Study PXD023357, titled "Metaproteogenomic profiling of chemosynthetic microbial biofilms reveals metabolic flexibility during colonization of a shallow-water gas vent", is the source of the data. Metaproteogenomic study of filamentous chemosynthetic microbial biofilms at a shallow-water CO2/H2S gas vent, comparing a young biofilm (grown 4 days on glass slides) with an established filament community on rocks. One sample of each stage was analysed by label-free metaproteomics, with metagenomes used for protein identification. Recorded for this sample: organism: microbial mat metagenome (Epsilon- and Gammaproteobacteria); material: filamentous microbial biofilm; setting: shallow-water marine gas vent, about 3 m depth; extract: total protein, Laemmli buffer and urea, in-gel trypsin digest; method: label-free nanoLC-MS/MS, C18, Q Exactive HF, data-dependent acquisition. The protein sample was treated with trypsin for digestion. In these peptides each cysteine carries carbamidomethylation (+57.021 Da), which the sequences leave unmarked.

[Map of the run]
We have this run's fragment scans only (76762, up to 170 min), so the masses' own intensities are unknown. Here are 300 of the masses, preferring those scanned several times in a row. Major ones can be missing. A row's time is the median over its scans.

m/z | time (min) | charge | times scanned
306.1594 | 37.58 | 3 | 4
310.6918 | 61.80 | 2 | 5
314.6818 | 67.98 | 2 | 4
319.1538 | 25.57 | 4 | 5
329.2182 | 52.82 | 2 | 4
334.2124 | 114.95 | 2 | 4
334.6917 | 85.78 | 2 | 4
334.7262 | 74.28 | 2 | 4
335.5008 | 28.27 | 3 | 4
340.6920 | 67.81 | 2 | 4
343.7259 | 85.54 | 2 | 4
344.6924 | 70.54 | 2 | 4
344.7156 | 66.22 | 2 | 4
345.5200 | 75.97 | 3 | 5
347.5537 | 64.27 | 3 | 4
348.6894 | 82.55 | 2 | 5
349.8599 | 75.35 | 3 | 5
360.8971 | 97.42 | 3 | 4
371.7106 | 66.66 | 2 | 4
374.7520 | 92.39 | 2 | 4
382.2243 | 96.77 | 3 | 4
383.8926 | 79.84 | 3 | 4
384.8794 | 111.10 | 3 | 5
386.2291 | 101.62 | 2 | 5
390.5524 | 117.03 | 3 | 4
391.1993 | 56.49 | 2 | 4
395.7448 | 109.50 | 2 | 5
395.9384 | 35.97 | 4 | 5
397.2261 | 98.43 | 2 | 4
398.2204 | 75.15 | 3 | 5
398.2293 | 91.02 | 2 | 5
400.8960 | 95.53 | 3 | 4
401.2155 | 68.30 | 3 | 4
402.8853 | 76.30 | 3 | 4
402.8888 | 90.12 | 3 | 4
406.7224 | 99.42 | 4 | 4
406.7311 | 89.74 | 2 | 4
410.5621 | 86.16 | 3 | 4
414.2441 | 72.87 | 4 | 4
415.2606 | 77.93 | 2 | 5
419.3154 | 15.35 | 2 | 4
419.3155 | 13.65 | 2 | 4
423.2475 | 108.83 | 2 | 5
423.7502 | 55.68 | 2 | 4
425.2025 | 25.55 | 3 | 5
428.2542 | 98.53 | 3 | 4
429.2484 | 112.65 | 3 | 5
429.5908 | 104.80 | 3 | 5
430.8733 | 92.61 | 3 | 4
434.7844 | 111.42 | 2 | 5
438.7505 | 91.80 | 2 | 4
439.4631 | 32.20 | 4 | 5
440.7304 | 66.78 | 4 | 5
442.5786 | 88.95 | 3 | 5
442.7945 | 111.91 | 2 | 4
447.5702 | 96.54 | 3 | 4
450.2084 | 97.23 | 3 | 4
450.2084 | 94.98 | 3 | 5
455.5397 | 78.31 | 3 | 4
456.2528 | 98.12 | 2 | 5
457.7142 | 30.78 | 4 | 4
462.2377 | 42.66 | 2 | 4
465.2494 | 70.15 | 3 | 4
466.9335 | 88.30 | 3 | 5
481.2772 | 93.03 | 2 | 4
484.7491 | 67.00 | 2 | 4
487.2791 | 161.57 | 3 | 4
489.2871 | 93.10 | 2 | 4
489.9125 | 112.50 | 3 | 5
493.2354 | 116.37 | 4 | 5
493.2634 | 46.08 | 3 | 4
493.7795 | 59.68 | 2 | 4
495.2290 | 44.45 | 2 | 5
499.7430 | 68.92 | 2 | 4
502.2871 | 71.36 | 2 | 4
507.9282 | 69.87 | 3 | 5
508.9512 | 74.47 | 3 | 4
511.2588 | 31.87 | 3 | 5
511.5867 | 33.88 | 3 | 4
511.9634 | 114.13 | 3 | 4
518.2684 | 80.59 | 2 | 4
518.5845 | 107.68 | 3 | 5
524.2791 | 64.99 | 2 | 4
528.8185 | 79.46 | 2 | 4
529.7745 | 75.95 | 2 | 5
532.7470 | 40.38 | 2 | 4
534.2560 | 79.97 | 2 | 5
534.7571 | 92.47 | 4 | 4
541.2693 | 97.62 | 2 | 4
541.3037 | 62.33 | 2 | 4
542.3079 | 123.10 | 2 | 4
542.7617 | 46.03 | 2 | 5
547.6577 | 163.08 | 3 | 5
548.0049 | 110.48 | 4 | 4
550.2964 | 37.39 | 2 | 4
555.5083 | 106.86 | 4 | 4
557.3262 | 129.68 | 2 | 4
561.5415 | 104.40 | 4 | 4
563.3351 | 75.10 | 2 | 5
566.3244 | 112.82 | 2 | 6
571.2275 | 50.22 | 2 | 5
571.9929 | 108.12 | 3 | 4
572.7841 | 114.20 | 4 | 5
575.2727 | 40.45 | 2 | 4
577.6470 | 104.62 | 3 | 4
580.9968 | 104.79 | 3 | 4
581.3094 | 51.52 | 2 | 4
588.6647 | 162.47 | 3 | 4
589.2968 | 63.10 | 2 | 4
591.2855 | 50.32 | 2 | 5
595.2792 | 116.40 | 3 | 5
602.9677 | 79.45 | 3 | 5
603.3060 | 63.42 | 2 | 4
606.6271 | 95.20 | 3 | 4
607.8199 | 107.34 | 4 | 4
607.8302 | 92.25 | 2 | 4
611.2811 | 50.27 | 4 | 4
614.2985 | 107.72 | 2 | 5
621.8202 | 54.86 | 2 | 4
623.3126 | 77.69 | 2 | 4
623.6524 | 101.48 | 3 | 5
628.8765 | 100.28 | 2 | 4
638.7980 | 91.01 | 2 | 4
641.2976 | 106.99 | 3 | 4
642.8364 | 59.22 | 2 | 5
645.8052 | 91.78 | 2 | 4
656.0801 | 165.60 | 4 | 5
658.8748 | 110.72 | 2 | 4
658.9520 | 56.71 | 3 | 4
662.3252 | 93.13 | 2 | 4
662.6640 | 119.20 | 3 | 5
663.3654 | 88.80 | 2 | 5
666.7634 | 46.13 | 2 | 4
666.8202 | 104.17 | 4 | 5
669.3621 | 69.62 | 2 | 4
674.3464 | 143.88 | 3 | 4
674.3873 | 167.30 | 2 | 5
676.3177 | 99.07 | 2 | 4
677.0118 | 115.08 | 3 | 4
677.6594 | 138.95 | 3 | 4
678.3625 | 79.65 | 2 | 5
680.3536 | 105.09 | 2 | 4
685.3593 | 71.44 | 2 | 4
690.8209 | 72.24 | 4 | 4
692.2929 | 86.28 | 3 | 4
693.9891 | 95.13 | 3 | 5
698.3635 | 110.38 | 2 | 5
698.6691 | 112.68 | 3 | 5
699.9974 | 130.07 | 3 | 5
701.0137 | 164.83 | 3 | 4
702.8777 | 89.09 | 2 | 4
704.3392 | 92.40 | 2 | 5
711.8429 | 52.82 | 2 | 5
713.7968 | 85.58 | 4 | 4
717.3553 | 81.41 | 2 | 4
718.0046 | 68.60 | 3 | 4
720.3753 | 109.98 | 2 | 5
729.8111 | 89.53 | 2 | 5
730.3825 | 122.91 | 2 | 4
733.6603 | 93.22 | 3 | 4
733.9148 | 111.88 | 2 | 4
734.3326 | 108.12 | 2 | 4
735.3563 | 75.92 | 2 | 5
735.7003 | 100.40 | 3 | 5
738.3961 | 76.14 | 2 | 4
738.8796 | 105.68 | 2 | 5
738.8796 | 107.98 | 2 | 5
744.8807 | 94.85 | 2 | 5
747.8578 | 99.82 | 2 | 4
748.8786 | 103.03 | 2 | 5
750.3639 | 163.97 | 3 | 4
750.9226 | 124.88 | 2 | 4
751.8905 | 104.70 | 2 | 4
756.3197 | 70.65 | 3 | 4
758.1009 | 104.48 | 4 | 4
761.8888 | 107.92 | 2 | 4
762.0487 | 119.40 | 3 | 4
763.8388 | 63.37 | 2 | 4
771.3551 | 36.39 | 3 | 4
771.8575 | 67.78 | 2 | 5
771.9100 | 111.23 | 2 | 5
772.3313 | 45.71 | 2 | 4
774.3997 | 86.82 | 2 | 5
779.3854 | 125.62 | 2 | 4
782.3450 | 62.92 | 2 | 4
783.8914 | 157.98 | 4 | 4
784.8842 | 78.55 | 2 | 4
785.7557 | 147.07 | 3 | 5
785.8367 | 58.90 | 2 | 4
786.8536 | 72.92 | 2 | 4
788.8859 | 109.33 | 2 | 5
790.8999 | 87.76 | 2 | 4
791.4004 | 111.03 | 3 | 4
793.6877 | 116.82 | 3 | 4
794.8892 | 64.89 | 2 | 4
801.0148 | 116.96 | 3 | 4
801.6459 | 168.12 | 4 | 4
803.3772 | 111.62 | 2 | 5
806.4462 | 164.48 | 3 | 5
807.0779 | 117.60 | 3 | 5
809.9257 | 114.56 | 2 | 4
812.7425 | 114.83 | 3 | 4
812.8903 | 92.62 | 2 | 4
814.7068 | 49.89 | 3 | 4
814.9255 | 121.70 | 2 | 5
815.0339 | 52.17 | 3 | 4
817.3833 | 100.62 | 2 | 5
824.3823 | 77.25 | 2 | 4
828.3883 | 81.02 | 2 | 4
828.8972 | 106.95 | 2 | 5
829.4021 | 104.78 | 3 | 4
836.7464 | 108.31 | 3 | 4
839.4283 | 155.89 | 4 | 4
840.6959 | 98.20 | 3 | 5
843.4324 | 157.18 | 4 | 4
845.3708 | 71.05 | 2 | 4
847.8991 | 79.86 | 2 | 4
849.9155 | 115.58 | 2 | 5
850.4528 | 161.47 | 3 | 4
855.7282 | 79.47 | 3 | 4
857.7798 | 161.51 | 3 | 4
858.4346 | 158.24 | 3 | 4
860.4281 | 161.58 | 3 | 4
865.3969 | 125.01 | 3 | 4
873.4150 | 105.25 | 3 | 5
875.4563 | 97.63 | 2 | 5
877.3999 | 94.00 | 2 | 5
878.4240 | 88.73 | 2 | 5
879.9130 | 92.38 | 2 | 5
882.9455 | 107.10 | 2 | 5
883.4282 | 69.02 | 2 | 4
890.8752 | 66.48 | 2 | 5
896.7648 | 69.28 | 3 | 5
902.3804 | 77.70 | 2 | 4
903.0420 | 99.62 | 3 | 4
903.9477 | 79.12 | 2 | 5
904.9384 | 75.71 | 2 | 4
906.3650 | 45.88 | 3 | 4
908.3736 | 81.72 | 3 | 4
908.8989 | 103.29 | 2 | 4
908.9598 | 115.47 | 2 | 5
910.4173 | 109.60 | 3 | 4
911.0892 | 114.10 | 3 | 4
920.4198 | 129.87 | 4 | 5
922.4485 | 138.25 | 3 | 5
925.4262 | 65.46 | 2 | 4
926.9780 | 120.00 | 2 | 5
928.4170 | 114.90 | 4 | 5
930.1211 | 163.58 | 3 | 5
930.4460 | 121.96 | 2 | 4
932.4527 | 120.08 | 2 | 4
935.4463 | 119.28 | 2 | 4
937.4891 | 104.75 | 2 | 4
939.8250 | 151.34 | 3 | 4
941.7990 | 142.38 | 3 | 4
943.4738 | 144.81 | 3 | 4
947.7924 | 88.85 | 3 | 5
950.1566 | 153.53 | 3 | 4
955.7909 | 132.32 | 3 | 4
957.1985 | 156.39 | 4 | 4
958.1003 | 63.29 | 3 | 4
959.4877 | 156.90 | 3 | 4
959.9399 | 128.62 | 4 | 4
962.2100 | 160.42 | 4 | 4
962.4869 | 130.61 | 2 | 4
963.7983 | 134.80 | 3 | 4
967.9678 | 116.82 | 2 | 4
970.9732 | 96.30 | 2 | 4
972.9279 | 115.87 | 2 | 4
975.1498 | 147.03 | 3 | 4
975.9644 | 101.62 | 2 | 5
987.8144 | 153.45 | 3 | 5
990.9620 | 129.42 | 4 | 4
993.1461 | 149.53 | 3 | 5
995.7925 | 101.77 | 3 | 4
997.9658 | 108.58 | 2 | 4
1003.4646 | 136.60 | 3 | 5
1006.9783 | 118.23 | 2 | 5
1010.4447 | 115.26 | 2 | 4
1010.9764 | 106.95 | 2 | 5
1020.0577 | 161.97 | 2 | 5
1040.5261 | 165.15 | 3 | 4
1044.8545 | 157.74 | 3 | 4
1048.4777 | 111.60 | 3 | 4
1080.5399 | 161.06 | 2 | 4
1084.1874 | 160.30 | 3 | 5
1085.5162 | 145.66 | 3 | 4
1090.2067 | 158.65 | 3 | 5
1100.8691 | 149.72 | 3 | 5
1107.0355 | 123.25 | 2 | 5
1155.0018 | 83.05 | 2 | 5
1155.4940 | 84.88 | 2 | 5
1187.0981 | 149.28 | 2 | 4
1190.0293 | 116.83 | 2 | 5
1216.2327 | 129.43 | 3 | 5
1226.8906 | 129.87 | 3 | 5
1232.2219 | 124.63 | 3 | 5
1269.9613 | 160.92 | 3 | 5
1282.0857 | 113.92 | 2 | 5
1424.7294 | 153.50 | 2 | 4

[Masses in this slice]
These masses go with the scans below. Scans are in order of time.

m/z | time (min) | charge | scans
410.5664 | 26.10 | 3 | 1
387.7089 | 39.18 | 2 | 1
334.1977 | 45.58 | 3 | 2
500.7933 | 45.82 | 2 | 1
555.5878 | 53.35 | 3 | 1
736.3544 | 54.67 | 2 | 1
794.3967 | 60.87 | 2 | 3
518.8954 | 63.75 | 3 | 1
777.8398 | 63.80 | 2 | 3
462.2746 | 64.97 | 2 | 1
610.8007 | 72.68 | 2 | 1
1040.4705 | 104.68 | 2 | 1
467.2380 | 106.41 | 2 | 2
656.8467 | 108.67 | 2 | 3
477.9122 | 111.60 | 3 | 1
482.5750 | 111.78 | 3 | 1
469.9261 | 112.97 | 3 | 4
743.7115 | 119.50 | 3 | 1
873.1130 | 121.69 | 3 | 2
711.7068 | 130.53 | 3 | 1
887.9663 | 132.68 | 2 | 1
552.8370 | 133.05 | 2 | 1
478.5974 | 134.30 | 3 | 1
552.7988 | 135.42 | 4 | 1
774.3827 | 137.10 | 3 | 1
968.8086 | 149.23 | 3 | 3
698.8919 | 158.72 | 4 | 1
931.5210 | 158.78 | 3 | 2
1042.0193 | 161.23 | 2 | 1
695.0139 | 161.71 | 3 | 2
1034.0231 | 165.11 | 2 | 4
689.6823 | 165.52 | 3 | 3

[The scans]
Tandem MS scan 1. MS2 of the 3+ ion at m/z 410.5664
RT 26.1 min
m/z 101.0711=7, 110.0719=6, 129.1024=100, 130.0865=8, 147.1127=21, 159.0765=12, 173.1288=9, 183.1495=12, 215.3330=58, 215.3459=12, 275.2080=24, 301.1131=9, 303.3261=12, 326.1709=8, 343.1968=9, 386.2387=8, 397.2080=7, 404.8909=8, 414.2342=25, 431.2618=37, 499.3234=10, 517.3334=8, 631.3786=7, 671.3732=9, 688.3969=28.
Likeliest peptide: KVDAQGNEIKK [0.99]
Fragment matches:
- 101.0711: imm. Q
- 129.1024: y1-H2O
- 130.0865: y1-NH3
- 147.1127: y1
- 275.2080: y2
- 301.1131: internal-GNE
- 326.1709: b3-NH3
- 343.1968: b3
- 386.2387: a4
- 397.2080: b4-NH3
- 404.8909: precursor-NH3^3
- 414.2342: b4
- 499.3234: y4-H2O
- 517.3334: y4
- 631.3786: y5
- 671.3732: y6-NH3
- 688.3969: y6

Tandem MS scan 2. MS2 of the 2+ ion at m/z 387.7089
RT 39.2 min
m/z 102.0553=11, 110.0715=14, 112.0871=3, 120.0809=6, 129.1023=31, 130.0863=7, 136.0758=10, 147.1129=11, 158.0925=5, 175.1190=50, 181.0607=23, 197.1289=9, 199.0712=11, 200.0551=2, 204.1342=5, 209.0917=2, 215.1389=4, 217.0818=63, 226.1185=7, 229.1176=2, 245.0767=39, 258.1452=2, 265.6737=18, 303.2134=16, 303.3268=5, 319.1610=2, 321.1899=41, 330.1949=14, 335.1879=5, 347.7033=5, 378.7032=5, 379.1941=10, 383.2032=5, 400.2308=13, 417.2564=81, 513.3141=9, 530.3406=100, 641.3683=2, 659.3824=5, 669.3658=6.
Likeliest peptide: EDLRGGK [0.30] or DELRGGK [0.15]
Fragment matches under the best match:
- 102.0553: a1
- 112.0871: imm. R-NH3
- 129.1023: y1-H2O
- 130.0863: y1-NH3
- 147.1129: y1
- 204.1342: y2
- 217.0818: a2
- 229.1176: internal-DL
- 245.0767: b2
- 265.6737: y5^2
- 378.7032: precursor-H2O^2
- 379.1941: precursor-NH3^2
- 400.2308: y4-NH3
- 417.2564: y4
- 513.3141: y5-NH3
- 530.3406: y5

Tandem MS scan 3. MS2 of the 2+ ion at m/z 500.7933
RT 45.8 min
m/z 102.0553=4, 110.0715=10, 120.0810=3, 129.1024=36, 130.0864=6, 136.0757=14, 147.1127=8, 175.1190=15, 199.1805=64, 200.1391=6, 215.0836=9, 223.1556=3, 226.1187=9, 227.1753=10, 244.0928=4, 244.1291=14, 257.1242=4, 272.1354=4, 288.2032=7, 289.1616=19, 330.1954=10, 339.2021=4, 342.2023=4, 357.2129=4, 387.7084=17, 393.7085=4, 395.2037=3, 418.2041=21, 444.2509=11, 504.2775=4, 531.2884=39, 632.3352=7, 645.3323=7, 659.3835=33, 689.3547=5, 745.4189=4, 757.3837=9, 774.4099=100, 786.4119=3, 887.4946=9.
Likeliest peptide: LIDKIENR [0.99]
Fragment matches:
- 102.0553: imm. E
- 175.1190: y1
- 199.1805: a2
- 227.1753: b2
- 244.0928: internal-EN
- 244.1291: internal-DK
- 272.1354: y2-NH3
- 289.1616: y2
- 330.1954: y5^2
- 342.2023: b3
- 357.2129: internal-IDK
- 387.7084: y6^2
- 418.2041: y3
- 444.2509: y7^2
- 531.2884: y4
- 659.3835: y5
- 757.3837: y6-NH3
- 774.4099: y6
- 887.4946: y7

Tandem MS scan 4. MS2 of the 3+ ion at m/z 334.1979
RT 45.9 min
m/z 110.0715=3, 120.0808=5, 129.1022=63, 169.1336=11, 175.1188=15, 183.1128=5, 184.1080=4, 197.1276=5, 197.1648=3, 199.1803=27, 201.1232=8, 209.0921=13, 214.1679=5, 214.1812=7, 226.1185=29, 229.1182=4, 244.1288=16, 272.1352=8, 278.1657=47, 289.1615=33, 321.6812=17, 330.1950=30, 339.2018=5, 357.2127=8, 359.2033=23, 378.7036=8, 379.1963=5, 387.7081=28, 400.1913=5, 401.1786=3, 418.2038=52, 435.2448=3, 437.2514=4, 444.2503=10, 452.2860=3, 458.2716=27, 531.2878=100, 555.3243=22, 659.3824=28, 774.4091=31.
Same neutral mass as scan 3, at another charge and at about the same time. Recurring here: scan 3's y2, y3, y4, y5, y5^2, y6, y6^2 and y7^2.
Likeliest peptide: LIDKIENR [0.99]
Fragment matches:
- 175.1188: y1
- 199.1803: a2
- 201.1232: internal-ID-CO
- 229.1182: internal-ID
- 244.1288: internal-DK
- 272.1352: y2-NH3
- 289.1615: y2
- 321.6812: y5-NH3^2
- 330.1950: y5^2
- 357.2127: internal-IDK
- 378.7036: y6-H2O^2
- 379.1963: y6-NH3^2
- 387.7081: y6^2
- 400.1913: y3-H2O
- 401.1786: y3-NH3
- 418.2038: y3
- 435.2448: y7-H2O^2
- 444.2503: y7^2
- 452.2860: b4-H2O
- 531.2878: y4
- 659.3824: y5
- 774.4091: y6

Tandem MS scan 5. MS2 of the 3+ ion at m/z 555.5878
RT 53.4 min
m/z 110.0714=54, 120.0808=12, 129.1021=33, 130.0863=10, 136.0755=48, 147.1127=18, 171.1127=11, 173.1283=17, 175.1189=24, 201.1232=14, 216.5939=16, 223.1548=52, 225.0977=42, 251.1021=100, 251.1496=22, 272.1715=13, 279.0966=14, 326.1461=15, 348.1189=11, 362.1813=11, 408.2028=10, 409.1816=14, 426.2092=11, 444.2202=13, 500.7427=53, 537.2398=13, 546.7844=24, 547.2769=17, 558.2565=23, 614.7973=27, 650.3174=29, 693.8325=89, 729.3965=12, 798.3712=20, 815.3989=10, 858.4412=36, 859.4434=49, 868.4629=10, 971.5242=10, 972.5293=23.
Likeliest peptide: DYASIDNAPEERER [0.80] or DYSAIDNAPEERER [0.05]
Fragment matches under the best match:
- 136.0755: imm. Y
- 173.1283: internal-SI-CO
- 175.1189: y1
- 201.1232: internal-SI
- 251.1021: a2
- 279.0966: b2
- 408.2028: y6^2
- 500.7427: y8^2
- 558.2565: y9^2
- 614.7973: y10^2
- 693.8325: y12^2
- 798.3712: y6-NH3
- 815.3989: y6

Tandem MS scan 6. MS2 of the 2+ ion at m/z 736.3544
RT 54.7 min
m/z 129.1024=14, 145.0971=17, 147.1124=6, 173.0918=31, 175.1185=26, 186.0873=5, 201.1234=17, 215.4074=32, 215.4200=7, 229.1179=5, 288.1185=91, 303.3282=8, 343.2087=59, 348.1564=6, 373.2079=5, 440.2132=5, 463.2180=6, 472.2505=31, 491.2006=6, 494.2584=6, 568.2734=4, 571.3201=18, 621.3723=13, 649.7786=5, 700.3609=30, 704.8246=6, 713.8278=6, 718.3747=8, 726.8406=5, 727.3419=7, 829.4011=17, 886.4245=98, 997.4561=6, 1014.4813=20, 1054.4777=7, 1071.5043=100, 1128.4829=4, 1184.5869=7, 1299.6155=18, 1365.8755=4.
Likeliest peptide: TADIGQGEEVEPAR [0.50] or TADLGQGEEVEPAR [0.50]
Fragment matches under the best match:
- 145.0971: a2
- 173.0918: b2
- 175.1185: y1
- 186.0873: internal-GQ
- 201.1234: internal-DI-CO
- 229.1179: internal-DI
- 288.1185: b3
- 343.2087: y3
- 440.2132: b5-H2O
- 472.2505: y4
- 568.2734: b6-H2O
- 571.3201: y5
- 700.3609: y6
- 727.3419: precursor-H2O^2
- 829.4011: y7
- 886.4245: y8
- 997.4561: y9-NH3
- 1014.4813: y9
- 1054.4777: y10-NH3
- 1071.5043: y10
- 1184.5869: y11
- 1299.6155: y12

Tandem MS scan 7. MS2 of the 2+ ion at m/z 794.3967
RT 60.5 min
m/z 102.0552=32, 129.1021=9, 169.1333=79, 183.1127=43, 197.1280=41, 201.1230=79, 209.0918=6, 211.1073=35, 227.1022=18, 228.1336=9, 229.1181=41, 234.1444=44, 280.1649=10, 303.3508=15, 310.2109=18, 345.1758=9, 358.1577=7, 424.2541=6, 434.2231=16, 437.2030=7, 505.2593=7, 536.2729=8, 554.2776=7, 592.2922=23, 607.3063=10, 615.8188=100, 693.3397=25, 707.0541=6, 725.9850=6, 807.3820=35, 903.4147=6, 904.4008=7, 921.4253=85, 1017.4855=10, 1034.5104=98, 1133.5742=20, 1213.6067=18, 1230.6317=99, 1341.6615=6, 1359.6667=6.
Likeliest peptide: not identified

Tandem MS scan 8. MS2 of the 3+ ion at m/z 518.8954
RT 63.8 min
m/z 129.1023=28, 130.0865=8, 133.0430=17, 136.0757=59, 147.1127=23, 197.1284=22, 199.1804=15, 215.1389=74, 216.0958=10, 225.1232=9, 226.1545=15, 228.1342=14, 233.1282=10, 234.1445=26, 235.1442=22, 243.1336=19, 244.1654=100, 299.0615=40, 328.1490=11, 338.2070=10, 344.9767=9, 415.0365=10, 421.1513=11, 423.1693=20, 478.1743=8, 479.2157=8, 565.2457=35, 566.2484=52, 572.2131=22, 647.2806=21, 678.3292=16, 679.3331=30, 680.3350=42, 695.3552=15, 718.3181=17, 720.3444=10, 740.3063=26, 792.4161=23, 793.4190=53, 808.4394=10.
Likeliest peptide: YVCPYGPAGCADPK [0.90]
Fragment matches:
- 129.1023: y1-H2O
- 130.0865: y1-NH3
- 133.0430: imm. C(cam)
- 136.0757: imm. Y
- 147.1127: y1
- 226.1545: y2-H2O
- 235.1442: a2
- 244.1654: y2
- 421.1513: internal-CPY
- 423.1693: b3
- 478.1743: internal-CPYG
- 572.2131: internal-PAGCAD
- 647.2806: y6
- 718.3181: y7
- 740.3063: b6

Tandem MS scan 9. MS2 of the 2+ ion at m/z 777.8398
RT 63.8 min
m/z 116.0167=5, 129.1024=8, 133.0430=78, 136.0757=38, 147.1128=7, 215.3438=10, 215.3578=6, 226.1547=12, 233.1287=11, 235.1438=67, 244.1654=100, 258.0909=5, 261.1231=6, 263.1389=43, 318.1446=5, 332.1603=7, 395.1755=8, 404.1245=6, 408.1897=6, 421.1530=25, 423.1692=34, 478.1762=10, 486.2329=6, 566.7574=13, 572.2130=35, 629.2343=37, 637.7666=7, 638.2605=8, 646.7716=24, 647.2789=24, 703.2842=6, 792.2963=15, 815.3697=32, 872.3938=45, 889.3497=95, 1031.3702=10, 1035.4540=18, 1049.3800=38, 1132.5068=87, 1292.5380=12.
The same neutral mass as scan 8, at another charge and at about the same time. Recurring here: scan 8's b3, y1, y2 and y6.
Likeliest peptide: YVCPYGPAGCADPK [0.99]
Fragment matches:
- 129.1024: y1-H2O
- 133.0430: imm. C(cam)
- 136.0757: imm. Y
- 147.1128: y1
- 226.1547: y2-H2O
- 233.1287: internal-PY-CO
- 235.1438: a2
- 244.1654: y2
- 258.0909: internal-CP
- 261.1231: internal-PY
- 263.1389: b2
- 318.1446: internal-PYG
- 395.1755: a3
- 404.1245: internal-GCAD
- 408.1897: y8^2
- 421.1530: internal-CPY
- 423.1692: b3
- 478.1762: internal-CPYG
- 486.2329: internal-PYGPA
- 566.7574: y11^2
- 572.2130: internal-PAGCAD
- 637.7666: y12-H2O^2
- 638.2605: y12-NH3^2
- 646.7716: y12^2
- 647.2789: y6
- 815.3697: y8
- 872.3938: y9
- 1035.4540: y10
- 1132.5068: y11
- 1292.5380: y12

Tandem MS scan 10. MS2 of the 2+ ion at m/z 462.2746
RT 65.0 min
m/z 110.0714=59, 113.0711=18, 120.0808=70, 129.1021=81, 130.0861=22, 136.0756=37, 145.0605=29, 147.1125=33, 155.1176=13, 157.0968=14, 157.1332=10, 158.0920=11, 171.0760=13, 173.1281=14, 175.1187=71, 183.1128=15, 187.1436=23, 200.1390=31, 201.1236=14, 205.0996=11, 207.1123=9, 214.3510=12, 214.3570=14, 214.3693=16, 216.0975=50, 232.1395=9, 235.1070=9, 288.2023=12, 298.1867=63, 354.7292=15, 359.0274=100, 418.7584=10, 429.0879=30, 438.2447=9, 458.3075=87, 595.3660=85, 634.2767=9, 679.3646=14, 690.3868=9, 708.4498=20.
Likeliest peptide: SGALHGLLR [0.99]
Fragment matches:
- 110.0714: imm. H
- 145.0605: b2
- 158.0920: y1-NH3
- 175.1187: y1
- 216.0975: b3
- 288.2023: y2
- 298.1867: y5^2
- 354.7292: y6^2
- 418.7584: y8^2
- 458.3075: y4
- 595.3660: y5
- 708.4498: y6

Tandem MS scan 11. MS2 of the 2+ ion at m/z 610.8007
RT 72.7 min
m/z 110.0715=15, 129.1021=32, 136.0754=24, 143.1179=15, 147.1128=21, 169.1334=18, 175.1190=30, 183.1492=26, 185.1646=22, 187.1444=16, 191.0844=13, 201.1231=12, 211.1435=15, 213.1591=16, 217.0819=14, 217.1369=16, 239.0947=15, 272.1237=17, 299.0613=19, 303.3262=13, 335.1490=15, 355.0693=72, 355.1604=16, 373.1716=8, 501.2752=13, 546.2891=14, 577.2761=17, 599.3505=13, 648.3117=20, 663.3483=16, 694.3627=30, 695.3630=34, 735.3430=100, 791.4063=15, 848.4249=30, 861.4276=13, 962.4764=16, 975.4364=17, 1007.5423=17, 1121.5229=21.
Likeliest peptide: VGDTISAIECR [0.99]
Fragment matches:
- 129.1021: a2
- 175.1190: y1
- 272.1237: b3
- 335.1490: y2
- 355.1604: b4-H2O
- 373.1716: b4
- 577.2761: y4
- 648.3117: y5
- 735.3430: y6
- 848.4249: y7
- 1121.5229: y10

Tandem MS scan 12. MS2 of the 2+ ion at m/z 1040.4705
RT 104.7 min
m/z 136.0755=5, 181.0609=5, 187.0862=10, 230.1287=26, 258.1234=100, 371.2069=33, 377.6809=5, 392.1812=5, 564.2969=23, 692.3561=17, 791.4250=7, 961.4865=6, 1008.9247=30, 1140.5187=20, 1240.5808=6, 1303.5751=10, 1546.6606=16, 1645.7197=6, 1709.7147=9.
Likeliest peptide: AWIYDQYDSM(ox)VQTNTTK [0.99]
Fragment matches:
- 136.0755: imm. Y
- 230.1287: a2
- 258.1234: b2
- 371.2069: b3
- 392.1812: internal-IYD
- 564.2969: y5
- 692.3561: y6
- 791.4250: y7
- 961.4865: y9-CH4SO
- 1140.5187: y10
- 1303.5751: y11
- 1546.6606: y13
- 1645.7197: y14-CH4SO
- 1709.7147: y14

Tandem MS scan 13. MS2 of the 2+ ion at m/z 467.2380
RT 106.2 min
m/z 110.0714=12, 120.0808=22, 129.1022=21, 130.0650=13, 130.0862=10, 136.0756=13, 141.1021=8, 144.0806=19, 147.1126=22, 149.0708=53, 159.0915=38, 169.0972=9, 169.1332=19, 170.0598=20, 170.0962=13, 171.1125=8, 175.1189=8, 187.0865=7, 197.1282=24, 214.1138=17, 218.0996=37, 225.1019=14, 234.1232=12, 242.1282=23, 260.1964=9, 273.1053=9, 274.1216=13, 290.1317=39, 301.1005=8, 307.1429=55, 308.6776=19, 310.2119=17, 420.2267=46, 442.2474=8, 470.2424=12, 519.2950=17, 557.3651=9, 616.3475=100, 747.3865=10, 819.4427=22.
Likeliest peptide: WMPVLCK [0.99]
Fragment matches:
- 129.1022: y1-H2O
- 130.0862: y1-NH3
- 147.1126: y1
- 159.0915: imm. W
- 169.1332: internal-PV-CO
- 197.1282: internal-PV
- 274.1216: internal-LC
- 290.1317: a2
- 307.1429: y2
- 308.6776: y5^2
- 310.2119: internal-PVL
- 420.2267: y3
- 470.2424: internal-PVLC
- 519.2950: y4
- 616.3475: y5
- 747.3865: y6

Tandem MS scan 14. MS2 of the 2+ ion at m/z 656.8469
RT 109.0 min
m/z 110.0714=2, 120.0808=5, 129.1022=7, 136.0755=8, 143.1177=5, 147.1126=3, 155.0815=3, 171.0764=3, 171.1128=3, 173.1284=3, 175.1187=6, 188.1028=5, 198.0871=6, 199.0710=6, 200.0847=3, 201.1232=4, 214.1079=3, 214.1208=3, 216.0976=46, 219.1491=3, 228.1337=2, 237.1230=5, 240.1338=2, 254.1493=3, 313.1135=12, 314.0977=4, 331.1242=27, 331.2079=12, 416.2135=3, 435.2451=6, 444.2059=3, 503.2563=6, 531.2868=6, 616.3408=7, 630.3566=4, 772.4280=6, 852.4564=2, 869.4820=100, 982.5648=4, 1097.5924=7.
Likeliest peptide: unidentified

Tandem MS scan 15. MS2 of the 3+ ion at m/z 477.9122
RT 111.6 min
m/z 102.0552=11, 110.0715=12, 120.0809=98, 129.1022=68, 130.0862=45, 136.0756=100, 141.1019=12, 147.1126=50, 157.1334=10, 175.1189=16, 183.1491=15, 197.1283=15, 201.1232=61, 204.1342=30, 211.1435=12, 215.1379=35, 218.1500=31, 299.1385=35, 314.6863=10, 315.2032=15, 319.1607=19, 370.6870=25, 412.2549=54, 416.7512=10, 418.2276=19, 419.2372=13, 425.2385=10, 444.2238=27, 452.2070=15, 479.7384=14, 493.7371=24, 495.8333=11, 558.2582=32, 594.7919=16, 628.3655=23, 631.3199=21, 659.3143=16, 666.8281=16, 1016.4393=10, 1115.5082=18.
Likeliest peptide: VYRPDLFAEVAK plus an aluminium ion in place of three protons (+23.958 Da), site not determined [0.90]
Fragment matches:
- 102.0552: imm. E
- 120.0809: imm. F
- 129.1022: y1-H2O
- 130.0862: y1-NH3
- 136.0756: imm. Y
- 147.1126: y1
- 201.1232: y2-NH3
- 218.1500: y2
- 419.2372: b3
- 493.7371: b8^2
- 558.2582: b9^2
- 666.8281: y11^2
- 1115.5082: b9

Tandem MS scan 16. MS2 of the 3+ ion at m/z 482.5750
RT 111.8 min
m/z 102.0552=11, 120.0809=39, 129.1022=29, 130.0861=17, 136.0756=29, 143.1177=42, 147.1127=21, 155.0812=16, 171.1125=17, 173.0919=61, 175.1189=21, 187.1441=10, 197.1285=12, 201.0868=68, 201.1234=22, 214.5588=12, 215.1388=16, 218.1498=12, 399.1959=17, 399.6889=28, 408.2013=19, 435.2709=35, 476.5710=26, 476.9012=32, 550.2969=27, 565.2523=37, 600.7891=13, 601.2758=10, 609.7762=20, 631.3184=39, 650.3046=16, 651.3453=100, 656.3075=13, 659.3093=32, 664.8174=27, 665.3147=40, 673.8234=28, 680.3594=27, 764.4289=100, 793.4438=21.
Likeliest peptide: VYRPDLFAEVAK with a calcium ion in place of two protons (+37.947 Da); the site is not settled [0.40]
Fragment matches:
- 120.0809: imm. F
- 129.1022: y1-H2O
- 130.0861: y1-NH3
- 136.0756: imm. Y
- 147.1127: y1
- 201.1234: y2-NH3
- 218.1498: y2
- 399.1959: y7-H2O^2
- 399.6889: y7-NH3^2
- 408.2013: y7^2
- 476.5710: precursor-H2O^3
- 476.9012: precursor-NH3^3
- 565.2523: b9^2
- 631.3184: b5
- 650.3046: b11^2
- 664.8174: y11-H2O^2
- 665.3147: y11-NH3^2
- 673.8234: y11^2

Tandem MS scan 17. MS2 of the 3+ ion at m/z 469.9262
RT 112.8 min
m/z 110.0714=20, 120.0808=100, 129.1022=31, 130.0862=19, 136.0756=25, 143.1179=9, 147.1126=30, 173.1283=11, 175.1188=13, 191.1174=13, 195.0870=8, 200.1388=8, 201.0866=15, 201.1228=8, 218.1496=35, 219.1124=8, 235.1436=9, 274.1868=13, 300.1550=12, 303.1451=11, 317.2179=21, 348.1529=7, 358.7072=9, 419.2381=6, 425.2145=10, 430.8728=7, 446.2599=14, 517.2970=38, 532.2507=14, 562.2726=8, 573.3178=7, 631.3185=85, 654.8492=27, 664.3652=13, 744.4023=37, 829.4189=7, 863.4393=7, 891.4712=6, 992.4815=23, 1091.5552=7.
Against scan 15, this peptide measures about 23.96 Da lighter. Shared peaks include that scan's b3, y1 and y2. Shifted by that mass, divided by the ion's charge: that scan's b9 to 1091.5552, y11^2 to 654.8492.
Likeliest peptide: VYRPDLFAEVAK [0.99]
Fragment matches:
- 120.0808: imm. F
- 129.1022: y1-H2O
- 130.0862: y1-NH3
- 136.0756: imm. Y
- 147.1126: y1
- 191.1174: internal-FA-CO
- 200.1388: y2-H2O
- 201.0866: internal-AE
- 201.1228: y2-NH3
- 218.1496: y2
- 219.1124: internal-FA
- 235.1436: a2
- 300.1550: internal-AEV
- 317.2179: y3
- 348.1529: internal-FAE
- 419.2381: b3
- 446.2599: y4
- 517.2970: y5
- 532.2507: internal-YRPD
- 573.3178: y10^2
- 631.3185: b5
- 654.8492: y11^2
- 664.3652: y6
- 744.4023: b6
- 891.4712: b7
- 1091.5552: b9

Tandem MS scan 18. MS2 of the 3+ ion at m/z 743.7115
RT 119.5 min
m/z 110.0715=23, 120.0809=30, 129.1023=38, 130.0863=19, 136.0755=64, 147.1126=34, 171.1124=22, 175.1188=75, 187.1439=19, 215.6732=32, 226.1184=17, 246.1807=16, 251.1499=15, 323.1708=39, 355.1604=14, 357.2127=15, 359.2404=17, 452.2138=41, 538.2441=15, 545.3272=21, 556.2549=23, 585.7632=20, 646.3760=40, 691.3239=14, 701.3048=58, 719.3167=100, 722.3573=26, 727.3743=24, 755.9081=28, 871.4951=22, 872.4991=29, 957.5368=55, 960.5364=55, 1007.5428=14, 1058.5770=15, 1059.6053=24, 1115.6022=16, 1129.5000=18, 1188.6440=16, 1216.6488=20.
Likeliest peptide: HIM(ox)ASYPPQEVSNITGIEVK [0.99]
Fragment matches:
- 110.0715: imm. H
- 129.1023: y1-H2O
- 130.0863: y1-NH3
- 136.0755: imm. Y
- 147.1126: y1
- 171.1124: internal-GI
- 226.1184: internal-PQ
- 246.1807: y2
- 251.1499: b2
- 323.1708: internal-PPQ
- 355.1604: internal-PQE
- 357.2127: y3-H2O
- 452.2138: internal-PPQE
- 538.2441: b5-H2O
- 545.3272: y5
- 556.2549: b5
- 585.7632: b10^2
- 646.3760: y6
- 691.3239: a6
- 701.3048: b6-H2O
- 719.3167: b6
- 755.9081: y14^2
- 960.5364: y9
- 1059.6053: y10
- 1188.6440: y11

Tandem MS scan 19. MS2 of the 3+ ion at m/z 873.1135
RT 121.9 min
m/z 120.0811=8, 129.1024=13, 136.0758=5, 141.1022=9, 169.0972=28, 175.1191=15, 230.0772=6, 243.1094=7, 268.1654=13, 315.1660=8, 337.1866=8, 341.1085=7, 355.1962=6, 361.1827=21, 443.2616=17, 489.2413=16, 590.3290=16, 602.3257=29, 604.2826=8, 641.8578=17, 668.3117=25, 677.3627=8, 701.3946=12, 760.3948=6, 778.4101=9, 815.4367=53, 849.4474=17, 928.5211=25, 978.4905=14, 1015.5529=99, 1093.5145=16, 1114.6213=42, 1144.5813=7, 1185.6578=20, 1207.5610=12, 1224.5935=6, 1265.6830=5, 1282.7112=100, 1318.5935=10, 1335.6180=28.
Likeliest peptide: KSQVFSTAEDNQPAVSINVLQGER [0.99]
Fragment matches:
- 120.0811: imm. F
- 141.1022: internal-PA-CO
- 169.0972: internal-PA
- 175.1191: y1
- 230.0772: internal-DN
- 243.1094: internal-NQ
- 268.1654: internal-PAV
- 315.1660: internal-SQV
- 355.1962: internal-PAVS
- 361.1827: y3
- 443.2616: b4
- 489.2413: y4
- 590.3290: b5
- 602.3257: y5
- 604.2826: b11^2
- 641.8578: y12^2
- 668.3117: b12^2
- 677.3627: b6
- 701.3946: y6
- 760.3948: b7-H2O
- 778.4101: b7
- 815.4367: y7
- 849.4474: b8
- 928.5211: y8
- 978.4905: b9
- 1015.5529: y9
- 1093.5145: b10
- 1114.6213: y10
- 1185.6578: y11
- 1207.5610: b11
- 1265.6830: y12-NH3
- 1282.7112: y12
- 1318.5935: b12-NH3
- 1335.6180: b12

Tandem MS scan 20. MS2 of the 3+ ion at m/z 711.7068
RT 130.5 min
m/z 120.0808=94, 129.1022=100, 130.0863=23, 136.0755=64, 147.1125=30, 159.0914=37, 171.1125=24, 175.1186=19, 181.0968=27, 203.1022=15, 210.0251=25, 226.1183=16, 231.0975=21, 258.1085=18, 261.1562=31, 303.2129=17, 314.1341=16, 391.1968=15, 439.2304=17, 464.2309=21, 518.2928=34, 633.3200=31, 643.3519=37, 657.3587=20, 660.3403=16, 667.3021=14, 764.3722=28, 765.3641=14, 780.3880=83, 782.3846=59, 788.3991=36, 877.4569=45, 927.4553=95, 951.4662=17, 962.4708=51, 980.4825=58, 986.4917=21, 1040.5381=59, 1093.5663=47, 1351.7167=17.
Likeliest peptide: none found

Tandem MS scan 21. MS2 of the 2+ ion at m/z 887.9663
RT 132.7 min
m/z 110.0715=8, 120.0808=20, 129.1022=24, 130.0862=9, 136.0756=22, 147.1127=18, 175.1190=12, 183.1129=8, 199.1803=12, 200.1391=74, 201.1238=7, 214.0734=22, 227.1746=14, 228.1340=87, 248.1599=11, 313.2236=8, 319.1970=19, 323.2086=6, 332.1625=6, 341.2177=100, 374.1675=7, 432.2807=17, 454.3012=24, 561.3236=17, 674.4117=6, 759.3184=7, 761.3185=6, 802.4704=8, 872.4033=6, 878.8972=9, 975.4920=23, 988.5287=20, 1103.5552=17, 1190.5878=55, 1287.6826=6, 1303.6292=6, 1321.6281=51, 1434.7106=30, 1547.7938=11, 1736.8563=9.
Likeliest peptide: no confident match

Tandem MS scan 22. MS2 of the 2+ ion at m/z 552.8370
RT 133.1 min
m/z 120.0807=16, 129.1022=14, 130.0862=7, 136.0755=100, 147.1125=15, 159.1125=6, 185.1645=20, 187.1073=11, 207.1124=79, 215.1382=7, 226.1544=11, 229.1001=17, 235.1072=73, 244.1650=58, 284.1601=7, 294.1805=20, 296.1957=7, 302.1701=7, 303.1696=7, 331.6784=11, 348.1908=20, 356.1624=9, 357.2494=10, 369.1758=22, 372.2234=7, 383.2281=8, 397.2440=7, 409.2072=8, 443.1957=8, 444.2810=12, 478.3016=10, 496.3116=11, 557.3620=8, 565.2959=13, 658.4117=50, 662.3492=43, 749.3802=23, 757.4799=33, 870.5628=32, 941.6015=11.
Likeliest peptide: YALVTLSLPK [0.99]
Fragment matches:
- 129.1022: y1-H2O
- 130.0862: y1-NH3
- 136.0755: imm. Y
- 147.1125: y1
- 207.1124: a2
- 215.1382: internal-TL
- 226.1544: y2-H2O
- 235.1072: b2
- 244.1650: y2
- 284.1601: internal-TLS-H2O
- 302.1701: internal-TLS
- 348.1908: b3
- 357.2494: y3
- 444.2810: y4
- 557.3620: y5
- 658.4117: y6
- 757.4799: y7
- 870.5628: y8
- 941.6015: y9

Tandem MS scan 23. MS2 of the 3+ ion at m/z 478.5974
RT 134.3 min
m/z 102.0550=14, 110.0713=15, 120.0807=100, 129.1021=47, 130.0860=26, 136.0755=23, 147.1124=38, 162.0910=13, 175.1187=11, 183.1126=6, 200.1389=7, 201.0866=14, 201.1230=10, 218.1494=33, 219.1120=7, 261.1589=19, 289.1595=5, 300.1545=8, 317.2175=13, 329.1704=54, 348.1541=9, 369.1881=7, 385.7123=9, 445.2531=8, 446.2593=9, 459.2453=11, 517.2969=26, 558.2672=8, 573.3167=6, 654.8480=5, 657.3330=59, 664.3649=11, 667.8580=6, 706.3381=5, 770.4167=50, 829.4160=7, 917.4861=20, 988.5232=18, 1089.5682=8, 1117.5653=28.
Compared with scan 17, this peptide measures about 26.01 Da heavier. The peaks in common include scan 17's y1, y2, y3, y4, y5, y6, y10^2 and y11^2. Shifted by that mass: scan 17's b3 to 445.2531, b5 to 657.3330, b6 to 770.4167, b7 to 917.4861, b9 to 1117.5653.
Likeliest peptide: (+26)-VYRPDLFAEVAK [0.80]
Fragment matches:
- 102.0550: imm. E
- 120.0807: imm. F
- 129.1021: y1-H2O
- 130.0860: y1-NH3
- 136.0755: imm. Y
- 147.1124: y1
- 200.1389: y2-H2O
- 201.0866: internal-AE
- 201.1230: y2-NH3
- 218.1494: y2
- 219.1120: internal-FA
- 261.1589: a2
- 300.1545: internal-AEV
- 317.2175: y3
- 329.1704: b5^2
- 348.1541: internal-FAE
- 369.1881: internal-RPD
- 385.7123: b6^2
- 445.2531: b3
- 446.2593: y4
- 459.2453: b7^2
- 517.2969: y5
- 573.3167: y10^2
- 654.8480: y11^2
- 657.3330: b5
- 664.3649: y6
- 770.4167: b6
- 917.4861: b7
- 988.5232: b8
- 1089.5682: a9
- 1117.5653: b9

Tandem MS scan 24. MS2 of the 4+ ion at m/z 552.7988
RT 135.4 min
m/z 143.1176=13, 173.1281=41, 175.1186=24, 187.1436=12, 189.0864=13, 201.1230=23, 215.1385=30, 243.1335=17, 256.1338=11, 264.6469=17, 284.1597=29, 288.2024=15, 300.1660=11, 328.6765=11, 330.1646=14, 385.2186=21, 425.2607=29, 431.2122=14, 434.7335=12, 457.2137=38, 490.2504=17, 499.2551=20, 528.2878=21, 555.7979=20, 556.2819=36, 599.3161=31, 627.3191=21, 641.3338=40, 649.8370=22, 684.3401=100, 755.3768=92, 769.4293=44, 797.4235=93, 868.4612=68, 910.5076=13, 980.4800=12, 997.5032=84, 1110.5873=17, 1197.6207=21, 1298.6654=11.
Likeliest peptide: unidentified

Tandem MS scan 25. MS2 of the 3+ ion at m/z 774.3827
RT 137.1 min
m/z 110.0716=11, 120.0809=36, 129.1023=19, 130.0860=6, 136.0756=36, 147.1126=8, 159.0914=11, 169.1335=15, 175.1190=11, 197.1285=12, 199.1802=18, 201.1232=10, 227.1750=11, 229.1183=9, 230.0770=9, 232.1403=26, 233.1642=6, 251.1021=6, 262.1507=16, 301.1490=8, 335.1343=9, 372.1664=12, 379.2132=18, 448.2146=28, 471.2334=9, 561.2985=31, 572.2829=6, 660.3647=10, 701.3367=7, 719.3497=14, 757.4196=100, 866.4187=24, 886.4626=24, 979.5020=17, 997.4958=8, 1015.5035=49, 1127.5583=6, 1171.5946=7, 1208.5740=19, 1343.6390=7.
Likeliest peptide: YAHVTFFLNGGVEEPVIGESR [0.45] or YAHVTFFLNGGVEEPVLGESR [0.45]
Fragment matches under the best match:
- 110.0716: imm. H
- 120.0809: imm. F
- 136.0756: imm. Y
- 169.1335: internal-PV-CO
- 175.1190: y1
- 197.1285: internal-PV
- 201.1232: internal-VT
- 229.1183: internal-VE
- 262.1507: y2
- 372.1664: b3
- 379.2132: y7^2
- 448.2146: y4
- 471.2334: b4
- 561.2985: y5
- 572.2829: b5
- 660.3647: y6
- 701.3367: b6-H2O
- 719.3497: b6
- 757.4196: y7
- 866.4187: b7
- 886.4626: y8
- 979.5020: b8
- 997.4958: y9-H2O
- 1015.5035: y9
- 1171.5946: y11

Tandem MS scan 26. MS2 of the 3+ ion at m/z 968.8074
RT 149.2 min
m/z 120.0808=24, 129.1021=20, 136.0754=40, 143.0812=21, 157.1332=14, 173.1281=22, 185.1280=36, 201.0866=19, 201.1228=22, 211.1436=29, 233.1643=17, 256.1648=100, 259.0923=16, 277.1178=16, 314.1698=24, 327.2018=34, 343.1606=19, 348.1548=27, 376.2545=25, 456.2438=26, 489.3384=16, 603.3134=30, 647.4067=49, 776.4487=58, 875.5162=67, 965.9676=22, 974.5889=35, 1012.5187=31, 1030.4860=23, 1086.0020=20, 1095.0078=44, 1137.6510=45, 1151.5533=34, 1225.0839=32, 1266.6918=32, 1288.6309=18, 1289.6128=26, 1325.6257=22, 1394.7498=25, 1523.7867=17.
Likeliest peptide: AALAEFIEEYDEEQEYVVEGTITKK [0.99]
Fragment matches:
- 120.0808: imm. F
- 129.1021: y1-H2O
- 136.0754: imm. Y
- 143.0812: b2
- 157.1332: internal-AL-CO
- 185.1280: internal-AL
- 201.0866: internal-AE
- 256.1648: b3
- 259.0923: internal-EE
- 277.1178: internal-EF
- 314.1698: internal-LAE
- 327.2018: b4
- 348.1548: internal-AEF
- 376.2545: y3
- 456.2438: b5
- 489.3384: y4
- 603.3134: b6
- 647.4067: y6
- 776.4487: y7
- 875.5162: y8
- 965.9676: y16^2
- 974.5889: y9
- 1030.4860: y17^2
- 1086.0020: y18-H2O^2
- 1095.0078: y18^2
- 1137.6510: y10
- 1151.5533: y19^2
- 1225.0839: y20^2
- 1266.6918: y11
- 1289.6128: y21^2
- 1394.7498: y12
- 1523.7867: y13

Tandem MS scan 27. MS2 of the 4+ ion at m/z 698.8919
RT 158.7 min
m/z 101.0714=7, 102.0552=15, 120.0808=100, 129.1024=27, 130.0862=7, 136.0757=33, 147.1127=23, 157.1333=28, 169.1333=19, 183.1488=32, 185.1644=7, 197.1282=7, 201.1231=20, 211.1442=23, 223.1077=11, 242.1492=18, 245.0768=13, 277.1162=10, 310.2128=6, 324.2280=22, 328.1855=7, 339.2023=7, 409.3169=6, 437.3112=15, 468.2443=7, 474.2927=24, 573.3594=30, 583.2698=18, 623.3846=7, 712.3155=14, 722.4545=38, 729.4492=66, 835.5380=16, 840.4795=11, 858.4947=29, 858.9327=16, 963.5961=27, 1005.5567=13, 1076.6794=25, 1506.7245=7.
Likeliest peptide: LKGNPLVIQLPIGAEEN(deam)FEGVVDLVK [0.90]
Fragment matches:
- 101.0714: imm. Q
- 102.0552: imm. E
- 120.0808: imm. F
- 129.1024: y1-H2O
- 130.0862: y1-NH3
- 147.1127: y1
- 183.1488: internal-PL-CO
- 211.1442: internal-PL
- 242.1492: internal-IQ
- 245.0768: internal-EN(deam)
- 277.1162: internal-FE
- 310.2128: internal-PLV
- 324.2280: internal-LPI
- 328.1855: internal-VDL
- 339.2023: internal-QLP
- 468.2443: internal-PIGAE
- 474.2927: y4
- 573.3594: y5
- 623.3846: b6
- 722.4545: b7
- 729.4492: y7
- 835.5380: b8
- 840.4795: y8-H2O
- 858.4947: y8
- 858.9327: y16^2
- 963.5961: b9
- 1005.5567: y9
- 1076.6794: b10
- 1506.7245: y14

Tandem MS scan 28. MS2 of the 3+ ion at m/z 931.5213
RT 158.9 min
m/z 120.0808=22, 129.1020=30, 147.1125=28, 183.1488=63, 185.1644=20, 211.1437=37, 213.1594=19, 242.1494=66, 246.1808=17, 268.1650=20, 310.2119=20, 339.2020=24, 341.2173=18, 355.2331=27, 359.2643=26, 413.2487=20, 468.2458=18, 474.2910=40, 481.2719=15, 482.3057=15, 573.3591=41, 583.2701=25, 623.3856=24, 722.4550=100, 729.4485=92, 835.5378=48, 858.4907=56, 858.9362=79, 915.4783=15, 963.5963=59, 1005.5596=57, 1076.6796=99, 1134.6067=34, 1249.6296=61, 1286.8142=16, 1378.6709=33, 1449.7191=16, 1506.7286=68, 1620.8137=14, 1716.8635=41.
Same neutral mass as scan 27, in a different charge state and at about the same time. The peaks in common include scan 27's y1, y4, y5, y7, y8, y9, y14 and y16^2.
Likeliest peptide: LKGNPLVIQLPIGAEEN(deam)FEGVVDLVK [0.98]
Fragment matches:
- 120.0808: imm. F
- 129.1020: y1-H2O
- 147.1125: y1
- 183.1488: internal-PL-CO
- 185.1644: internal-LV-CO
- 211.1437: internal-PL
- 213.1594: internal-LV
- 242.1494: internal-IQ
- 246.1808: y2
- 268.1650: internal-PIG
- 310.2119: internal-PLV
- 339.2020: internal-QLP
- 341.2173: internal-VIQ
- 355.2331: internal-IQL
- 359.2643: y3
- 413.2487: b4
- 468.2458: internal-PIGAE
- 474.2910: y4
- 482.3057: b9^2
- 573.3591: y5
- 623.3856: b6
- 722.4550: b7
- 729.4485: y7
- 835.5378: b8
- 858.4907: y8
- 858.9362: y16^2
- 915.4783: y17^2
- 963.5963: b9
- 1005.5596: y9
- 1076.6796: b10
- 1249.6296: y11
- 1286.8142: b12
- 1378.6709: y12
- 1449.7191: y13
- 1506.7286: y14
- 1716.8635: y16

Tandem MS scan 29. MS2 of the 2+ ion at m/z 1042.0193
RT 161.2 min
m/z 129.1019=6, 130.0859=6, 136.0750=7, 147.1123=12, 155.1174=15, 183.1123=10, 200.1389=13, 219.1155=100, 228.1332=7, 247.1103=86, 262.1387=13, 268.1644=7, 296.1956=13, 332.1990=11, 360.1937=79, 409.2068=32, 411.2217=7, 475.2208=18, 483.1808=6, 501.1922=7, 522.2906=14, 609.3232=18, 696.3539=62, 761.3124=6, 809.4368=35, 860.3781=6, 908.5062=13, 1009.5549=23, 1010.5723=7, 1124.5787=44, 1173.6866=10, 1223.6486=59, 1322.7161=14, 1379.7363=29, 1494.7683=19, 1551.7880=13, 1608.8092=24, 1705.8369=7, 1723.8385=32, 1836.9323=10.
Likeliest peptide: M(ox)VIDGGN(deam)GVVDTVISSIFDK [0.99]
Fragment matches:
- 129.1019: y1-H2O
- 130.0859: y1-NH3
- 147.1123: y1
- 183.1123: b2-CH4SO
- 219.1155: a2
- 247.1103: b2
- 262.1387: y2
- 296.1956: b3-CH4SO
- 332.1990: a3
- 360.1937: b3
- 409.2068: y3
- 411.2217: b4-CH4SO
- 475.2208: b4
- 522.2906: y4
- 609.3232: y5
- 696.3539: y6
- 761.3124: b8
- 809.4368: y7
- 860.3781: b9
- 908.5062: y8
- 1009.5549: y9
- 1124.5787: y10
- 1223.6486: y11
- 1322.7161: y12
- 1379.7363: y13
- 1494.7683: y14
- 1551.7880: y15
- 1608.8092: y16
- 1705.8369: y17-H2O
- 1723.8385: y17
- 1836.9323: y18

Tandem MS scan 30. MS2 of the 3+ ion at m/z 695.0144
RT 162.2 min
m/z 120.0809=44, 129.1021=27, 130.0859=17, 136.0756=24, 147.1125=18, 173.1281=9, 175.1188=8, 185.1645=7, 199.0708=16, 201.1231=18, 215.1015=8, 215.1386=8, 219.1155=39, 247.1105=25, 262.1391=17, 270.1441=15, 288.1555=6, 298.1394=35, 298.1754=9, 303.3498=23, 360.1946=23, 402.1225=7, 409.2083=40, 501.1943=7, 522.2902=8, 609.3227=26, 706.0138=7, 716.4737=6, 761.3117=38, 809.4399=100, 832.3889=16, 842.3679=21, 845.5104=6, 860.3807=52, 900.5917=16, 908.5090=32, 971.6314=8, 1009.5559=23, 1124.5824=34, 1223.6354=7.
Same neutral mass as scan 29, at another charge. Shared peaks include scan 29's y2, y3, y4, y5, y7, y8, y9 and y10.
Likeliest peptide: M(ox)VIDGGN(deam)GVVDTVISSIFDK [0.90]
Fragment matches:
- 120.0809: imm. F
- 129.1021: y1-H2O
- 130.0859: y1-NH3
- 147.1125: y1
- 173.1281: internal-TV-CO
- 201.1231: internal-TV
- 215.1015: internal-VD
- 219.1155: a2
- 247.1105: b2
- 262.1391: y2
- 270.1441: internal-ISS-H2O
- 288.1555: internal-ISS
- 360.1946: b3
- 409.2083: y3
- 522.2902: y4
- 609.3227: y5
- 761.3117: b8
- 809.4399: y7
- 832.3889: a9
- 842.3679: b9-H2O
- 860.3807: b9
- 908.5090: y8
- 1009.5559: y9
- 1124.5824: y10

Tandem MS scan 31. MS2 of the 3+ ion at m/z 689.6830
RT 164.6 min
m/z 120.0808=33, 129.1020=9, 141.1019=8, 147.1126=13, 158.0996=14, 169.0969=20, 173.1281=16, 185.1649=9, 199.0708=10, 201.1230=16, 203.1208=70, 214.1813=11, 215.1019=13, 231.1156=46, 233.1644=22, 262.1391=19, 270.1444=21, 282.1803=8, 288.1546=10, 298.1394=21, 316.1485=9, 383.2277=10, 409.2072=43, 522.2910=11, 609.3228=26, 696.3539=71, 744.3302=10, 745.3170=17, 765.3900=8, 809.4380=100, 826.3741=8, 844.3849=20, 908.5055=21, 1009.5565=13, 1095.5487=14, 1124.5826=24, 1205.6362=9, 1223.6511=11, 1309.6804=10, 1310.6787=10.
Relative to scan 30, this peptide measures about 15.99 Da lighter. Recurring here: that scan's y2, y3, y4, y5, y7, y8, y9 and y10. Shifted by that mass: that scan's b2 to 231.1156, b8 to 745.3170, b9 to 844.3849.
Likeliest peptide: MVIDGGN(deam)GVVDTVISSIFDK [0.85]
Fragment matches:
- 120.0808: imm. F
- 129.1020: y1-H2O
- 147.1126: y1
- 173.1281: internal-TV-CO
- 201.1230: internal-TV
- 203.1208: a2
- 215.1019: internal-VD
- 231.1156: b2
- 262.1391: y2
- 270.1444: internal-ISS-H2O
- 288.1546: internal-ISS
- 298.1394: internal-VDT-H2O
- 316.1485: internal-VDT
- 409.2072: y3
- 522.2910: y4
- 609.3228: y5
- 696.3539: y6
- 745.3170: b8
- 809.4380: y7
- 826.3741: b9-H2O
- 844.3849: b9
- 908.5055: y8
- 1009.5565: y9
- 1124.5826: y10
- 1205.6362: y11-H2O
- 1223.6511: y11

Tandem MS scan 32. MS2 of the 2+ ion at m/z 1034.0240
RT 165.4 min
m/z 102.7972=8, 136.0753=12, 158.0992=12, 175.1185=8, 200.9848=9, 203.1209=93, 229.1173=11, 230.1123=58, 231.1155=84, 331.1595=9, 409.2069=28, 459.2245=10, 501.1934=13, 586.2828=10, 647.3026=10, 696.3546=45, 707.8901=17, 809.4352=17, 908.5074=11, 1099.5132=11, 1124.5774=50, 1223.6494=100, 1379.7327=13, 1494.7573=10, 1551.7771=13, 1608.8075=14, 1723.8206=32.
Same neutral mass as scan 31, at another charge. Shared peaks include scan 31's b2, y3, y6, y7, y8, y10 and y11.
Likeliest peptide: MVIDGGN(deam)GVVDTVISSIFDK [0.99]
Fragment matches:
- 203.1209: a2
- 229.1173: internal-ID
- 231.1155: b2
- 409.2069: y3
- 459.2245: b4
- 696.3546: y6
- 809.4352: y7
- 908.5074: y8
- 1124.5774: y10
- 1223.6494: y11
- 1379.7327: y13
- 1494.7573: y14
- 1551.7771: y15
- 1608.8075: y16
- 1723.8206: y17

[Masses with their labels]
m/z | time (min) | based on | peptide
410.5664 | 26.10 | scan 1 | KVDAQGNEIKK
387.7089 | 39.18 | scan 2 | EDLRGGK (only a guess)
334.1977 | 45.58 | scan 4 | LIDKIENR
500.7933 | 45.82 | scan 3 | LIDKIENR
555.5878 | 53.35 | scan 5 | DYASIDNAPEERER (uncertain)
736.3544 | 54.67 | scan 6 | TADIGQGEEVEPAR (I or L uncertain)
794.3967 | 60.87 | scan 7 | unlabelled
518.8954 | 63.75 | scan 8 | YVCPYGPAGCADPK
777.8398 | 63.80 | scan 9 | YVCPYGPAGCADPK
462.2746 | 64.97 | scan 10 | SGALHGLLR
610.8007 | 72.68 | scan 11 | VGDTISAIECR
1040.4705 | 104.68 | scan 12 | AWIYDQYDSM(ox)VQTNTTK
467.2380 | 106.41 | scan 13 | WMPVLCK
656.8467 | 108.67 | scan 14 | unlabelled
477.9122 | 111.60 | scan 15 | VYRPDLFAEVAK, carrying an aluminium ion in place of three protons (+23.958 Da) at an undetermined site
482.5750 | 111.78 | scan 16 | VYRPDLFAEVAK and a calcium ion in place of two protons (+37.947 Da), position not fixed by the fragments (only a guess)
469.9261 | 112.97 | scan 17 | VYRPDLFAEVAK
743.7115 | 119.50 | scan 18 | HIM(ox)ASYPPQEVSNITGIEVK
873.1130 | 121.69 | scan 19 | KSQVFSTAEDNQPAVSINVLQGER
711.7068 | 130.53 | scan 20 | unlabelled
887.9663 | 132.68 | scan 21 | unlabelled
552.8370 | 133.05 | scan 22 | YALVTLSLPK
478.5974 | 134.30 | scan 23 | (+26)-VYRPDLFAEVAK (uncertain)
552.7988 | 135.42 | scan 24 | unlabelled
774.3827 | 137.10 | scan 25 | YAHVTFFLNGGVEEPVIGESR (I or L uncertain)
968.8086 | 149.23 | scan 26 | AALAEFIEEYDEEQEYVVEGTITKK
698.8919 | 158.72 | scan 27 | LKGNPLVIQLPIGAEEN(deam)FEGVVDLVK
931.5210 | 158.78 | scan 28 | LKGNPLVIQLPIGAEEN(deam)FEGVVDLVK
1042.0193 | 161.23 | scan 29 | M(ox)VIDGGN(deam)GVVDTVISSIFDK
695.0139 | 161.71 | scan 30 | M(ox)VIDGGN(deam)GVVDTVISSIFDK
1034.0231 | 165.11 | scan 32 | MVIDGGN(deam)GVVDTVISSIFDK
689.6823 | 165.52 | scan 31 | MVIDGGN(deam)GVVDTVISSIFDK